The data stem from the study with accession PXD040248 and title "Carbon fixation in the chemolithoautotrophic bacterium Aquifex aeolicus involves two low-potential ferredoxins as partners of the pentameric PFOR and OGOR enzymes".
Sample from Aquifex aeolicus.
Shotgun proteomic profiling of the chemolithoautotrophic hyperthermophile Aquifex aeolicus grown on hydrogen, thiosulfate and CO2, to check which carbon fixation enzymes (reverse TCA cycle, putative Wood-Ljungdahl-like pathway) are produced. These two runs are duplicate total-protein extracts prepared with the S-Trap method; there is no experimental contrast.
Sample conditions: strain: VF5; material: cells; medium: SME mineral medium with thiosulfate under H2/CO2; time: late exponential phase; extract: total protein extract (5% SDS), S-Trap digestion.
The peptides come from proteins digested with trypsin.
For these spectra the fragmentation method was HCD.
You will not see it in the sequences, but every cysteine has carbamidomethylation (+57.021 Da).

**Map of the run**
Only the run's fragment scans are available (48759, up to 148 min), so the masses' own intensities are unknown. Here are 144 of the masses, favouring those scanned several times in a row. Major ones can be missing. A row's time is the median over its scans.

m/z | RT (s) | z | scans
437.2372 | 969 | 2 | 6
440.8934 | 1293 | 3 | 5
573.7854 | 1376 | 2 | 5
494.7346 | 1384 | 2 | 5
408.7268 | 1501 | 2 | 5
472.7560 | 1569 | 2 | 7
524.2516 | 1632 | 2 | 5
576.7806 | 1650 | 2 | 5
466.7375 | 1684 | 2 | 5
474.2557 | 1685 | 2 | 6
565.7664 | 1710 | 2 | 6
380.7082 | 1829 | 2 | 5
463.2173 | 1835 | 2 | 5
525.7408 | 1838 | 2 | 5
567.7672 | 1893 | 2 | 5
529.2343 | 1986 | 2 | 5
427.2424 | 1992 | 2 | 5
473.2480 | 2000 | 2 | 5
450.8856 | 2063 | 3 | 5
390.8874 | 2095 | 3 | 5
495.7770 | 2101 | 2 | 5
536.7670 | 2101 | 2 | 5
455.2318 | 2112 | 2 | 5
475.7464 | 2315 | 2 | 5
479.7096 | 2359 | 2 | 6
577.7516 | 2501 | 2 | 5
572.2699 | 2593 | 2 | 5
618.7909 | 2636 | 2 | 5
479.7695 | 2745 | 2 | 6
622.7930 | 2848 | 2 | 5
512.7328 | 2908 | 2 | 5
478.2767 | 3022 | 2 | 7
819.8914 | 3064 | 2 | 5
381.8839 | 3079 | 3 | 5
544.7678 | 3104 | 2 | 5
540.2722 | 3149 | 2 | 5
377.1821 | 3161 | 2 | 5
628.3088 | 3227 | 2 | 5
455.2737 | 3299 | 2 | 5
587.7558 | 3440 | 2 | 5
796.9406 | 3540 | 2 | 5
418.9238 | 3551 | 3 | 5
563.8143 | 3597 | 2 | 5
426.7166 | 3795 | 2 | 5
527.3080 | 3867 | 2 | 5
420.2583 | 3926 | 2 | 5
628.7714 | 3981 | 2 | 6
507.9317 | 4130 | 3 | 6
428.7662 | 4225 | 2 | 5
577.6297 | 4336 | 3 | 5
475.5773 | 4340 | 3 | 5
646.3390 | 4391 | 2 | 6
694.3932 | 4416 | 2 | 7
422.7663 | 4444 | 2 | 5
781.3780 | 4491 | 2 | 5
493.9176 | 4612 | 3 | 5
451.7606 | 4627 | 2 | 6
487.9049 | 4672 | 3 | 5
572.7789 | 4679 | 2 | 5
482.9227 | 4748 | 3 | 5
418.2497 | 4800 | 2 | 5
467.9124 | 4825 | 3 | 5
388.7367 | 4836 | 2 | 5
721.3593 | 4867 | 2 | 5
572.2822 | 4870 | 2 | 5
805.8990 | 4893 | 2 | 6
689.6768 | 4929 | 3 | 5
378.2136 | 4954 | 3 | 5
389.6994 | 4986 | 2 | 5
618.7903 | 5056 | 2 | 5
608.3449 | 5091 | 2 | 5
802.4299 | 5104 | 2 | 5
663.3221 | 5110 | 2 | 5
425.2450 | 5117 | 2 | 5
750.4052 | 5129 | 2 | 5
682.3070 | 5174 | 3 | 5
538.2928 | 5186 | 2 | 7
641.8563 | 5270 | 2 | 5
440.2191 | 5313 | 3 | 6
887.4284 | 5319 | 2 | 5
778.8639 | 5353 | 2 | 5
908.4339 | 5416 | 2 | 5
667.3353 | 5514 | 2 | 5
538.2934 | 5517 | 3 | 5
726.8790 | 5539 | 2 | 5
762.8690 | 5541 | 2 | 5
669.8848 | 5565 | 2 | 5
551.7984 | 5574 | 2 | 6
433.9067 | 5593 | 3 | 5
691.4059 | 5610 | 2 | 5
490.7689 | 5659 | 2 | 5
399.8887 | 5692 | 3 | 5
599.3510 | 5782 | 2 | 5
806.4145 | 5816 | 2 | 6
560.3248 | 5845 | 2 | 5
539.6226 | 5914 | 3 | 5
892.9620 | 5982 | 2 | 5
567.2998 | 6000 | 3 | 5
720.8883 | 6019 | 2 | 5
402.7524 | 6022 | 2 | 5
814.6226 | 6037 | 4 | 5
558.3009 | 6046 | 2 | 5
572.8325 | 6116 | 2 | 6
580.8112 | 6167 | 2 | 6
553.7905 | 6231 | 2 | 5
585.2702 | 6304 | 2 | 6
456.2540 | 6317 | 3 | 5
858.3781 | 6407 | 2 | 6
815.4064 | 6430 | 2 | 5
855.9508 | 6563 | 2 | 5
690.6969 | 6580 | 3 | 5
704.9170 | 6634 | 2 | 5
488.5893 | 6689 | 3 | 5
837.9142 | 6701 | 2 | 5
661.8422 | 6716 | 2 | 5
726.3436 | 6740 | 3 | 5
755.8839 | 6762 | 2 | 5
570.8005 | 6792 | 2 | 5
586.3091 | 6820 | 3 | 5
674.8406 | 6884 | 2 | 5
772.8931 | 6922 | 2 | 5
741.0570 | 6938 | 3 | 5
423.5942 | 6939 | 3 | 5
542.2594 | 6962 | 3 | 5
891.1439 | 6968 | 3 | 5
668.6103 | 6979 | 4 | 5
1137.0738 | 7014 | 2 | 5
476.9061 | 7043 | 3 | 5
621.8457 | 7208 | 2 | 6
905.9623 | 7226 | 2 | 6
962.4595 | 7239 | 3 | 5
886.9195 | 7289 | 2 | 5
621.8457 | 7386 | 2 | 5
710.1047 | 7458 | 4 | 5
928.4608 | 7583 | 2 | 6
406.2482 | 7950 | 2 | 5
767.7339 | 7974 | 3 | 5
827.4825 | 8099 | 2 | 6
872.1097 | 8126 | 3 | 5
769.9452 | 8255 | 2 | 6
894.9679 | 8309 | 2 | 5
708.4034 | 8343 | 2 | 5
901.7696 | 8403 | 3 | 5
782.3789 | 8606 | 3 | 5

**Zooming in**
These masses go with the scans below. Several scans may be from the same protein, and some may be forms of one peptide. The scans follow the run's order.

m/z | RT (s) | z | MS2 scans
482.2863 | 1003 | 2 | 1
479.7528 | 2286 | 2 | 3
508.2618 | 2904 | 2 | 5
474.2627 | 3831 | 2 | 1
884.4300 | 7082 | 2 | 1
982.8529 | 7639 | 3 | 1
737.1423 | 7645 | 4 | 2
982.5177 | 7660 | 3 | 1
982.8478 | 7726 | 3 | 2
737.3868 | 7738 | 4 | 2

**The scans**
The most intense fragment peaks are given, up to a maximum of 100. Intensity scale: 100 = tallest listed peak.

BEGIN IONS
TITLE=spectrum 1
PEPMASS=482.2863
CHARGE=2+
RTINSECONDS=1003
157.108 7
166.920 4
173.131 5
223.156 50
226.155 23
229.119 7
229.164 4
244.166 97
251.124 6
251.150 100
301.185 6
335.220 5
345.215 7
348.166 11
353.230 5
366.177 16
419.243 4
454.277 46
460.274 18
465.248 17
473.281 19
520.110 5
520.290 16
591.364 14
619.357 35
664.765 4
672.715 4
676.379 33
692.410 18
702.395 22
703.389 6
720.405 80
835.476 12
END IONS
Ion assignments:
mz,ion
244.166,y2 +PK
345.215,y3 +T
419.243,b3 +RVY
520.290,b4 +T
619.357,b5 +V
720.405,b6 +T
226.155,y2-H2O
702.395,b6-H2O
703.389,b6-NH3
591.364,a5
692.410,a6
473.281,precursor-H2O^2+
Best hit: RVYTVTPK (confident)
Protein: Small ribosomal subunit protein uS12 (rpsL1, O70089)

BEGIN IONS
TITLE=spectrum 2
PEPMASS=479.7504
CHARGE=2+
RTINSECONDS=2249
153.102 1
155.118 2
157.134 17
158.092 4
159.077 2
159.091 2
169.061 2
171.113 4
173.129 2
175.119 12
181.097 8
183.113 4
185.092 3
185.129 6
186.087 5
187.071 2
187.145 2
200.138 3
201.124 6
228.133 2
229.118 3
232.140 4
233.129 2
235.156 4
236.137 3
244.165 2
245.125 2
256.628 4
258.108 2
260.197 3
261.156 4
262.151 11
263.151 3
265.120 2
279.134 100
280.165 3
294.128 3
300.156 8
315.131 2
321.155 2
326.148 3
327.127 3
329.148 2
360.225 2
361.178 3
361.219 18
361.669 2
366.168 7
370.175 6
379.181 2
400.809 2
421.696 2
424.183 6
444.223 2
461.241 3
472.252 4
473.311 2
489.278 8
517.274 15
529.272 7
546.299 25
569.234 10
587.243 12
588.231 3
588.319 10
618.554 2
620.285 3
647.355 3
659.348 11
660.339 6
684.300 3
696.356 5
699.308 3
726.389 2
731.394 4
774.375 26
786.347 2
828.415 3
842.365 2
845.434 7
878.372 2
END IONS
Ion assignments:
mz,ion
175.119,y1 +R
232.140,y2 +G
517.274,y5 +GVE
659.348,y7 +AA
774.375,y8 +D
185.129,b2 +AL
300.156,b3 +D
158.092,y1-NH3
379.181,y8-NH3^2+
157.134,a2
228.133,internal AGV
258.108,internal DAA
315.131,internal DAAG
Best hit: ALDAAGVEGR (confident)
Protein: Small ribosomal subunit protein uS12 (rpsL1, O70089)

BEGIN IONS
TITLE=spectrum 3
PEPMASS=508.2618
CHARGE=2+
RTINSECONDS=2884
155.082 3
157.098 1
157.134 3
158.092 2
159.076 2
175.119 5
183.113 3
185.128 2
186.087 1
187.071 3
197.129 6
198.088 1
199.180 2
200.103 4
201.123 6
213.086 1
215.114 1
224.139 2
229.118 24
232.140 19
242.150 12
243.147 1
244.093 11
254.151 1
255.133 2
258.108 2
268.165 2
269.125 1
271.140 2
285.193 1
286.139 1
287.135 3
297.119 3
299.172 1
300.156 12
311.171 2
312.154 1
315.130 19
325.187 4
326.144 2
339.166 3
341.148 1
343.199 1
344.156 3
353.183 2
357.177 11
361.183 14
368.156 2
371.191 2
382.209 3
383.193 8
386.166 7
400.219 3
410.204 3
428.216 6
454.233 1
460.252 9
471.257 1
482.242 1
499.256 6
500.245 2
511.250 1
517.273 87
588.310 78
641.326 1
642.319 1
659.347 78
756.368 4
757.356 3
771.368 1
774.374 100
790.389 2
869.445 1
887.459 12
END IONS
Relative to scan 2, this peptide measures about 57.02 Da heavier. Shared peaks include scan 2's y1, y2, y5, y7 and y8. Moved by the same mass: scan 2's b2 to 242.150 (b3 here), b3 to 357.177 (b4 here).
Ion assignments:
mz,ion
175.119,y1 +R
232.140,y2 +G
361.183,y3 +E
460.252,y4 +V
517.273,y5 +G
588.310,y6 +A
659.347,y7 +A
774.374,y8 +D
887.459,y9 +L
242.150,b3 +GAL
357.177,b4 +D
428.216,b5 +A
499.256,b6 +A
158.092,y1-NH3
215.114,y2-NH3
344.156,y3-NH3
500.245,y5-NH3
642.319,y7-NH3
756.368,y8-H2O
869.445,y9-H2O
224.139,b3-H2O
339.166,b4-H2O
410.204,b5-H2O
400.219,a5
471.257,a6
157.098,internal GV
157.134,internal AL-CO
159.076,internal DA-CO
185.128,internal AL
187.071,internal DA
200.103,internal AAG
201.123,internal LD-CO
229.118,internal LD
258.108,internal DAA
286.139,internal GVE
299.172,internal AAGV
300.156,internal ALD
315.130,internal DAAG
371.191,internal ALDA
Best hit: GALDAAGVEGR (confident)
Protein: Small ribosomal subunit protein uS12 (rpsL1, O70089)

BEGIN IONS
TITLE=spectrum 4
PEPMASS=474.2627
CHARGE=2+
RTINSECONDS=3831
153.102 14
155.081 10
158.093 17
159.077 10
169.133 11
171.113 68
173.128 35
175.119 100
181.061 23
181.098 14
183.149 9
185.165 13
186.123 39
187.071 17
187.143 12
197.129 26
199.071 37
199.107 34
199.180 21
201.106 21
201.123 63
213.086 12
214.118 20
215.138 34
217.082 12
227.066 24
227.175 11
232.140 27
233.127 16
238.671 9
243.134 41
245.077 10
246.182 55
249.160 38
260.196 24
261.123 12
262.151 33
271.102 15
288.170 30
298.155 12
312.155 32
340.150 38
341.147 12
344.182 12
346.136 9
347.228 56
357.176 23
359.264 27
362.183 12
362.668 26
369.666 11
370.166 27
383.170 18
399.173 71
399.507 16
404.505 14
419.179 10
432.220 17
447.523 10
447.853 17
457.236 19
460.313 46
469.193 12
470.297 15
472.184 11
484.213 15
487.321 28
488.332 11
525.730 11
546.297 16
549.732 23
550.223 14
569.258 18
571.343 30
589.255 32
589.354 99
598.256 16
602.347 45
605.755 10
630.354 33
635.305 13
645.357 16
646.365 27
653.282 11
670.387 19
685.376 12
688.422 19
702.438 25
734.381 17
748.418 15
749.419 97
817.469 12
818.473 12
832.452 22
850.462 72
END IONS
Ion assignments:
mz,ion
246.182,y2 +VK
359.264,y3 +L
487.321,y4 +Q
602.347,y5 +N[Deamidated]
749.419,y6 +F
850.462,y7 +T
199.107,b2 +PT
589.255,b5 +FN[Deamidated]Q
470.297,y4-NH3
832.452,y7-H2O
181.098,b2-H2O
171.113,a2
357.176,internal N[Deamidated]QL
Best hit: PTFN[Deamidated]QLVK (confident)
Protein: Small ribosomal subunit protein uS12 (rpsL1, O70089)

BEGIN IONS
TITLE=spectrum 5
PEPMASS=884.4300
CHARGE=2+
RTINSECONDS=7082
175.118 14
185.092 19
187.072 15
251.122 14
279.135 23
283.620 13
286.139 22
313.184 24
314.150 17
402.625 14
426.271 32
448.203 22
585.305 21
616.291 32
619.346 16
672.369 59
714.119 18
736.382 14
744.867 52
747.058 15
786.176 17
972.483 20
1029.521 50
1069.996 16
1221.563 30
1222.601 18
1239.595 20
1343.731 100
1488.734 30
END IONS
Ion assignments: none made
Best hit: no reliable match

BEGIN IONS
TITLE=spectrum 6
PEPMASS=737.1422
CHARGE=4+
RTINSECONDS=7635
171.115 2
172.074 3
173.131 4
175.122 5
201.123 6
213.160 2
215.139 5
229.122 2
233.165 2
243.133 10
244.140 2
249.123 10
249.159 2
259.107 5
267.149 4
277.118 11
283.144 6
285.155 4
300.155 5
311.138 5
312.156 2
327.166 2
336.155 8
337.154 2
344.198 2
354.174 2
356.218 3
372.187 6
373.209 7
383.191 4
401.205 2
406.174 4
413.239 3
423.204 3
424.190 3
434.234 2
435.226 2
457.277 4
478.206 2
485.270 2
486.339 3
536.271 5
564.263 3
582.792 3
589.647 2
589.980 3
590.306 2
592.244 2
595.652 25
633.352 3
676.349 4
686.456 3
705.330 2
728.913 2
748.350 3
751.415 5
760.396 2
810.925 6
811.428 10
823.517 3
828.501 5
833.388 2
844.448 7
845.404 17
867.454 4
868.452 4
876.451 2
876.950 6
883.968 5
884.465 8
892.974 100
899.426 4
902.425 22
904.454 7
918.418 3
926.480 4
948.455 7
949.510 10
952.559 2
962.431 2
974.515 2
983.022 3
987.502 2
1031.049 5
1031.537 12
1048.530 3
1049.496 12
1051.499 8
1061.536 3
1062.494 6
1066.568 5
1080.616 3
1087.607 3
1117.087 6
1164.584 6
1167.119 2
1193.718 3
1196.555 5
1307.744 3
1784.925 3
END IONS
Ion assignments:
mz,ion
175.122,y1 +R
486.339,y4 +VLV
686.456,y6 +SI
823.517,y7 +H
952.559,y8 +E
1080.616,y9 +Q
1307.744,y11 +NL
751.415,y13^2+ +GH
844.448,y15^2+ +GE
1784.925,y16 +P
892.974,y16^2+
595.652,y16^3+
949.510,y17^2+ +I
633.352,y17^3+
1031.049,y18^2+ +Y
1066.568,y19^2+ +A
1117.087,y20^2+ +T
201.123,b2 +LS
372.187,b4 +NG
485.270,b5 +I
1048.530,b10
883.968,y16-H2O^2+
884.465,y16-NH3^2+
354.174,b4-H2O
867.454,b9-H2O
173.131,a2
457.277,a5
213.160,internal IV
215.139,internal IE-CO
243.133,internal IE
285.155,internal NGI
300.155,internal GIE
336.155,internal TAY
401.205,internal EVTA
435.226,internal VTAY
478.206,internal PGEGH
592.244,internal PGEGHN
868.452,b9-H2O 13C
Best hit: LSNGIEVTAYIPGEGHNLQEHSIVLVR (confident)
Protein: Small ribosomal subunit protein uS12 (rpsL1, O70089)

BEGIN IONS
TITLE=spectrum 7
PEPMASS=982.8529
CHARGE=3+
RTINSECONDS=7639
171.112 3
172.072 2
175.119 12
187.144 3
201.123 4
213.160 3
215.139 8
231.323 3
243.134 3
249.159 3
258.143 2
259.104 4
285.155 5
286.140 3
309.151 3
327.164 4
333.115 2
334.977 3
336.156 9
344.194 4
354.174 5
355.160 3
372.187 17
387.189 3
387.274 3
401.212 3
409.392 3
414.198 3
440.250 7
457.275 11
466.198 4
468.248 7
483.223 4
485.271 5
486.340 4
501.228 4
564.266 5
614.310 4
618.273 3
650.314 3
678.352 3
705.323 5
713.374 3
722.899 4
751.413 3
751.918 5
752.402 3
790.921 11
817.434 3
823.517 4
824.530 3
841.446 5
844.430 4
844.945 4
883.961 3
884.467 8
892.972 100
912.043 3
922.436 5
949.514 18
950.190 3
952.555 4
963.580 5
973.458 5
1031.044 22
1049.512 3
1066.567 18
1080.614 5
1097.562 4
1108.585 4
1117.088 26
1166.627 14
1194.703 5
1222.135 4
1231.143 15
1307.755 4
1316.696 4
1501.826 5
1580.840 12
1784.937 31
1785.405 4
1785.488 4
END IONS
Ion assignments:
mz,ion
175.119,y1 +R
387.274,y3 +LV
486.340,y4 +V
823.517,y7 +HSI
952.555,y8 +E
1080.614,y9 +Q
1307.755,y11 +NL
722.899,y12^2+ +H
1501.826,y13 +G
751.413,y13^2+
1784.937,y16 +PGE
892.972,y16^2+
949.514,y17^2+ +I
1031.044,y18^2+ +Y
1066.567,y19^2+ +A
1117.088,y20^2+ +T
1166.627,y21^2+ +V
1231.143,y22^2+ +E
201.123,b2 +LS
372.187,b4 +NG
485.271,b5 +I
614.310,b6 +E
713.374,b7 +V
883.961,y16-H2O^2+
884.467,y16-NH3^2+
1108.585,y20-NH3^2+
1222.135,y22-H2O^2+
354.174,b4-H2O
355.160,b4-NH3
468.248,b5-NH3
344.194,a4
457.275,a5
171.112,internal GI
172.072,internal NG
213.160,internal IV
215.139,internal IE-CO
243.134,internal IE
259.104,internal SNG
285.155,internal NGI
336.156,internal TAY
414.198,internal NGIE
751.918,y13^2+ 13C
Best hit: LSNGIEVTAYIPGEGHNLQEHSIVLVR as its M+1 isotope (confident)
Protein: Small ribosomal subunit protein uS12 (rpsL1, O70089)

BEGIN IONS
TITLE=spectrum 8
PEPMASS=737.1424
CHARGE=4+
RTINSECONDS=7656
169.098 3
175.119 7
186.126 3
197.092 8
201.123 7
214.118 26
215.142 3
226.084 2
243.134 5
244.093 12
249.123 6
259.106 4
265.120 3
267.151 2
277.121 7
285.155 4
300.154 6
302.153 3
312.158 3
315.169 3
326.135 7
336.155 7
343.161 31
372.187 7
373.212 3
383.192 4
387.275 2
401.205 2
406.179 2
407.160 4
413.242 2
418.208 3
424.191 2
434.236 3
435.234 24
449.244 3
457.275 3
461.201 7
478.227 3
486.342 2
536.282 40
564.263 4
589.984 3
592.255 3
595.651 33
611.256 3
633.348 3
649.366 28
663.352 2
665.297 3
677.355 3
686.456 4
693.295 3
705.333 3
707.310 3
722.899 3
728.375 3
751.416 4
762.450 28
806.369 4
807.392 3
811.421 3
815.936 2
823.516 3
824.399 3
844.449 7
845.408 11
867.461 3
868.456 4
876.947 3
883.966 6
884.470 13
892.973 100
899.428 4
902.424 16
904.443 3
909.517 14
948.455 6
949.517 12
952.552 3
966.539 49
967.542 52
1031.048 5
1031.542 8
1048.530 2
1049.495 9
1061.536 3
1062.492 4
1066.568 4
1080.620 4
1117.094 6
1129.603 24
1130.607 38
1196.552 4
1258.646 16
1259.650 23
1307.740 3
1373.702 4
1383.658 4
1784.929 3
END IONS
Same precursor as scan 6 and at about the same time. Recurring here: scan 6's y16, y16^2+, y16^3+, y17^2+, y17^3+, y18^2+, y19^2+ and y20^2+.
Ion assignments:
mz,ion
175.119,y1 +R
387.275,y3 +LV
486.342,y4 +V
686.456,y6 +SI
823.516,y7 +H
952.552,y8 +E
1080.620,y9 +Q
1307.740,y11 +NL
722.899,y12^2+ +H
751.416,y13^2+ +G
815.936,y14^2+ +E
844.449,y15^2+ +G
1784.929,y16 +P
892.973,y16^2+
595.651,y16^3+
949.517,y17^2+ +I
633.348,y17^3+
1031.048,y18^2+ +Y
1066.568,y19^2+ +A
1117.094,y20^2+ +T
201.123,b2 +LS
315.169,b3 +N
372.187,b4 +G
1048.530,b10
883.966,y16-H2O^2+
884.470,y16-NH3^2+
867.461,b9-H2O
226.084,internal GEG-H2O
244.093,internal GEG
259.106,internal SNG
285.155,internal NGI
300.154,internal GIE
336.155,internal TAY
401.205,internal EVTA
1031.542,y18^2+ 13C
Best hit: LSNGIEVTAYIPGEGHNLQEHSIVLVR (confident)
Protein: Small ribosomal subunit protein uS12 (rpsL1, O70089)
Another precursor seems to contribute: VNEYGFLITPYR (2+), giving b2 214.118, b3 343.161, y3 435.234, y4 536.282, y5 649.366, y6 762.450, y7 909.517, y8 966.539, y9 1129.603, y10 1258.646

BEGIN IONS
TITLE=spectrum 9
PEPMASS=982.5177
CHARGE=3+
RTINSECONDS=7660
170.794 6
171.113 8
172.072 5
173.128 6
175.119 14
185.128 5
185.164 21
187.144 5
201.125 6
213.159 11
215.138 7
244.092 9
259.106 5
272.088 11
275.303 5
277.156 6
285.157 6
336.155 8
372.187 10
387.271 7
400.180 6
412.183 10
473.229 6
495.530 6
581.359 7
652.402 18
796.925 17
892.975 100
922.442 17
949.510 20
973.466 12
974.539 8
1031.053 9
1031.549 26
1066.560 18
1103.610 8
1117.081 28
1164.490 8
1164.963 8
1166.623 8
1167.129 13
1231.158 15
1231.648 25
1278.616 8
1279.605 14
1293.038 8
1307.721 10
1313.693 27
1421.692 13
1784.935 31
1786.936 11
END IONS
The same neutral mass as scan 6, in a different charge state and at about the same time. The peaks in common include that scan's y1, y11, y16, y16^2+, y17^2+, y18^2+, y19^2+ and y20^2+.
Ion assignments:
mz,ion
175.119,y1 +R
387.271,y3 +LV
1307.721,y11
1784.935,y16
892.975,y16^2+
949.510,y17^2+ +I
1031.053,y18^2+ +Y
1066.560,y19^2+ +A
1117.081,y20^2+ +T
1166.623,y21^2+ +V
1231.158,y22^2+ +E
201.125,b2 +LS
372.187,b4 +NG
173.128,a2
171.113,internal GI
172.072,internal NG
185.164,internal IV-CO
213.159,internal IV
244.092,internal GEG
277.156,internal YI
285.157,internal NGI
336.155,internal TAY
1167.129,y21^2+ 13C
Best hit: LSNGIEVTAYIPGEGHNLQEHSIVLVR (fairly confident)
Protein: Small ribosomal subunit protein uS12 (rpsL1, O70089)

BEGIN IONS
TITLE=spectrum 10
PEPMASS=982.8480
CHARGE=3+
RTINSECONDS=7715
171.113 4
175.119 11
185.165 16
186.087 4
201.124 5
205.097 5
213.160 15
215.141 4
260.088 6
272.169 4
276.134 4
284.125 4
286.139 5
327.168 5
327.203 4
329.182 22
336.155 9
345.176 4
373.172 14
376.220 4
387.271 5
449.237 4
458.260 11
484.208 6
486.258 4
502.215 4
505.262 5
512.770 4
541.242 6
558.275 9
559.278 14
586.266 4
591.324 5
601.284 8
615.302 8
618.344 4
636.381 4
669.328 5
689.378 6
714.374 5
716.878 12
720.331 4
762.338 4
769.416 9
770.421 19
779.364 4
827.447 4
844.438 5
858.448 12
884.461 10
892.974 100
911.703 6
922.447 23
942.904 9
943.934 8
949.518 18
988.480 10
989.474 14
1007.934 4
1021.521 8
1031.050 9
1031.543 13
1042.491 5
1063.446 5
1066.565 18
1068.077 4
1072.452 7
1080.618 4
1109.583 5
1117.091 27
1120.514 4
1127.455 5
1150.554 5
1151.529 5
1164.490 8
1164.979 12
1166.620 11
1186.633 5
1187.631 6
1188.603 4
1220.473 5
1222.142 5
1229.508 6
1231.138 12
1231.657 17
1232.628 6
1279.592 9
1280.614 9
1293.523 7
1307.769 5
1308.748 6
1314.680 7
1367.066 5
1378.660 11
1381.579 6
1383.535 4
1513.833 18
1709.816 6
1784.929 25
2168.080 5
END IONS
Against scan 8, the neutral mass is about 0.98 Da heavier. Shared peaks include scan 8's y9, y15^2+, y16, y16^2+, y17^2+, y18^2+, y19^2+ and y20^2+. Moved by the same mass: that scan's b4 to 373.172.
Ion assignments:
mz,ion
175.119,y1 +R
387.271,y3 +LV
1080.618,y9
844.438,y15^2+
1784.929,y16 +P
892.974,y16^2+
949.518,y17^2+ +I
1031.050,y18^2+ +Y
1066.565,y19^2+ +A
1117.091,y20^2+ +T
1166.620,y21^2+ +V
1231.138,y22^2+ +E
201.124,b2 +LS
373.172,b4 +N[Deamidated]G
486.258,b5 +I
615.302,b6 +E
714.374,b7 +V
884.461,y16-NH3^2+
1222.142,y22-H2O^2+
989.474,b19-NH3^2+
345.176,a4
458.260,a5
260.088,internal SN[Deamidated]G
284.125,internal PGE
286.139,internal N[Deamidated]GI
336.155,internal TAY
449.237,internal TAYI
1031.543,y18^2+ 13C
Best hit: LSN[Deamidated]GIEVTAYIPGEGHNLQEHSIVLVR (fairly confident)
Protein: Small ribosomal subunit protein uS12 (rpsL1, O70089)

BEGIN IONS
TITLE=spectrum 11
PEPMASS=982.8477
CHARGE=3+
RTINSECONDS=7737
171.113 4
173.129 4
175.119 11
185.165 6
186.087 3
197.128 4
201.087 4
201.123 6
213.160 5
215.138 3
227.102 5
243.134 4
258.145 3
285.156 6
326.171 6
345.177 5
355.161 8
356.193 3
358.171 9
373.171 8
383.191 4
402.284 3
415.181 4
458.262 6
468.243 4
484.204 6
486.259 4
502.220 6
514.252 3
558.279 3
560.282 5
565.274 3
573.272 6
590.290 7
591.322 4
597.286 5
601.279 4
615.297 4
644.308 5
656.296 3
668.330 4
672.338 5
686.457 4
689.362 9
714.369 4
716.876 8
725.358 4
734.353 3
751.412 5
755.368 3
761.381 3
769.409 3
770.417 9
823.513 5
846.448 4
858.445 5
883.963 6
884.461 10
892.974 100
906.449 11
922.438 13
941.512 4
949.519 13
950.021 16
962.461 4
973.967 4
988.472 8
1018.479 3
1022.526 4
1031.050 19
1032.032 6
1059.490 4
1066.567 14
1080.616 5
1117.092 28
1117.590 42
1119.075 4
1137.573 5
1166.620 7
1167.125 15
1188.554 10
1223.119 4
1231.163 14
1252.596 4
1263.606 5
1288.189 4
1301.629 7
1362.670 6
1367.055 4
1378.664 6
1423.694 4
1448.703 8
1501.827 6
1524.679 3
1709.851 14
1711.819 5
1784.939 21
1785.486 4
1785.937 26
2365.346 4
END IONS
The same precursor as scan 10 and at about the same time. The peaks in common include scan 10's y16, y16^2+, y17^2+, y18^2+, y19^2+, y20^2+, y21^2+ and y22^2+.
Ion assignments:
mz,ion
175.119,y1 +R
686.457,y6
823.513,y7 +H
1080.616,y9 +QE
1501.827,y13
751.412,y13^2+
1784.939,y16 +PGE
892.974,y16^2+
949.519,y17^2+ +I
1031.050,y18^2+ +Y
1066.567,y19^2+ +A
1117.092,y20^2+ +T
1166.620,y21^2+ +V
1231.163,y22^2+ +E
201.123,b2 +LS
373.171,b4 +N[Deamidated]G
486.259,b5 +I
615.297,b6 +E
714.369,b7 +V
883.963,y16-H2O^2+
884.461,y16-NH3^2+
1022.526,y18-NH3^2+
355.161,b4-H2O
468.243,b5-H2O
597.286,b6-H2O
173.129,a2
345.177,a4
458.262,a5
171.113,internal GI
185.165,internal IV-CO
213.160,internal IV
215.138,internal IE-CO
243.134,internal IE
356.193,internal NLQ
415.181,internal N[Deamidated]GIE
950.021,y17^2+ 13C
1117.590,y20^2+ 13C
1167.125,y21^2+ 13C
1785.937,y16 13C
Best hit: LSN[Deamidated]GIEVTAYIPGEGHNLQEHSIVLVR (fairly confident)
Protein: Small ribosomal subunit protein uS12 (rpsL1, O70089)

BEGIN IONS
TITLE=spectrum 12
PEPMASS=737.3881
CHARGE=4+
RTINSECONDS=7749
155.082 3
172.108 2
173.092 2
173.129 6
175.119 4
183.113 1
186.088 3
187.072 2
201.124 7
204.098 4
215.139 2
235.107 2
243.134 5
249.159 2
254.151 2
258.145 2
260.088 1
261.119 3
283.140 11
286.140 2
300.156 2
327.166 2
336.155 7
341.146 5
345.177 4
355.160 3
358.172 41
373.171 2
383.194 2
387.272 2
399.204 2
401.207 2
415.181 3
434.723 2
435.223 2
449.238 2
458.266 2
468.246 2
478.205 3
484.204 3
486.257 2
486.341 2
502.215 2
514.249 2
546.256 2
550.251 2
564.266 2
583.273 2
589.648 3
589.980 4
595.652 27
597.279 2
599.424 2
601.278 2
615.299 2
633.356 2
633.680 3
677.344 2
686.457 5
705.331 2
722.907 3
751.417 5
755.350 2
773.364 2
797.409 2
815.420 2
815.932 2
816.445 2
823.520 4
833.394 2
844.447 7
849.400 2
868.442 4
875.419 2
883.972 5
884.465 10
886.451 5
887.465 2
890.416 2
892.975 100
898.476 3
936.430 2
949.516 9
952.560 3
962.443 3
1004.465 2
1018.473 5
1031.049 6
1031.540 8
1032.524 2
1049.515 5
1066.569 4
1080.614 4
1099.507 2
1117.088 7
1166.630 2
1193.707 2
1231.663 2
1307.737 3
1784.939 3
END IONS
The same neutral mass as scan 10, at another charge. Recurring here: scan 10's y15^2+, y16, y16^2+, y17^2+, y18^2+, y19^2+, y20^2+ and y21^2+.
Ion assignments:
mz,ion
175.119,y1 +R
387.272,y3 +LV
486.341,y4 +V
599.424,y5 +I
686.457,y6 +S
823.520,y7 +H
952.560,y8 +E
1080.614,y9 +Q
1193.707,y10 +L
1307.737,y11 +N
722.907,y12^2+ +H
751.417,y13^2+ +G
815.932,y14^2+ +E
844.447,y15^2+ +G
1784.939,y16 +P
892.975,y16^2+
595.652,y16^3+
949.516,y17^2+ +I
1031.049,y18^2+ +Y
1066.569,y19^2+ +A
1117.088,y20^2+ +T
1166.630,y21^2+ +V
201.124,b2 +LS
373.171,b4 +N[Deamidated]G
486.257,b5 +I
615.299,b6 +E
815.420,b8 +VT
886.451,b9 +A
1049.515,b10 +Y
883.972,y16-H2O^2+
884.465,y16-NH3^2+
183.113,b2-H2O
355.160,b4-H2O
468.246,b5-H2O
797.409,b8-H2O
868.442,b9-H2O
173.129,a2
345.177,a4
155.082,internal PG
173.092,internal TA
187.072,internal GE
215.139,internal IE-CO
235.107,internal AY
243.134,internal IE
260.088,internal SN[Deamidated]G
286.140,internal N[Deamidated]GI
300.156,internal GIE
336.155,internal TAY
341.146,internal PGEG
415.181,internal N[Deamidated]GIE
435.223,internal VTAY
449.238,internal TAYI
478.205,internal PGEGH
Best hit: LSN[Deamidated]GIEVTAYIPGEGHNLQEHSIVLVR (fairly confident)
Protein: Small ribosomal subunit protein uS12 (rpsL1, O70089)

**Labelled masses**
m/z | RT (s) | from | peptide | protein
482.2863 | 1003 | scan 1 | RVYTVTPK | rpsL1
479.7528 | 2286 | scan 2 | ALDAAGVEGR | rpsL1
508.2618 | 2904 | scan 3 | GALDAAGVEGR | rpsL1
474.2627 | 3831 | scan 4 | PTFN[Deamidated]QLVK | rpsL1
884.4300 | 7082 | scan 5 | unknown | -
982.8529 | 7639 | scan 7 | LSNGIEVTAYIPGEGHNLQEHSIVLVR as its M+1 isotope | rpsL1
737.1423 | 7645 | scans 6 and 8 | LSNGIEVTAYIPGEGHNLQEHSIVLVR | rpsL1
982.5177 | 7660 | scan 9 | LSNGIEVTAYIPGEGHNLQEHSIVLVR | rpsL1
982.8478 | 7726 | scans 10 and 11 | LSN[Deamidated]GIEVTAYIPGEGHNLQEHSIVLVR | rpsL1
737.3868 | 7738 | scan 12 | LSN[Deamidated]GIEVTAYIPGEGHNLQEHSIVLVR | rpsL1

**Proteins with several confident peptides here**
- Scans 1, 2, 3, 4, 6, 7, 8, 9, 10, 11 and 12: 5 peptides of Small ribosomal subunit protein uS12 (rpsL1, O70089). These scans cover residues 2-9, 36-43, 57-83 and 100-110 of its 128 residues.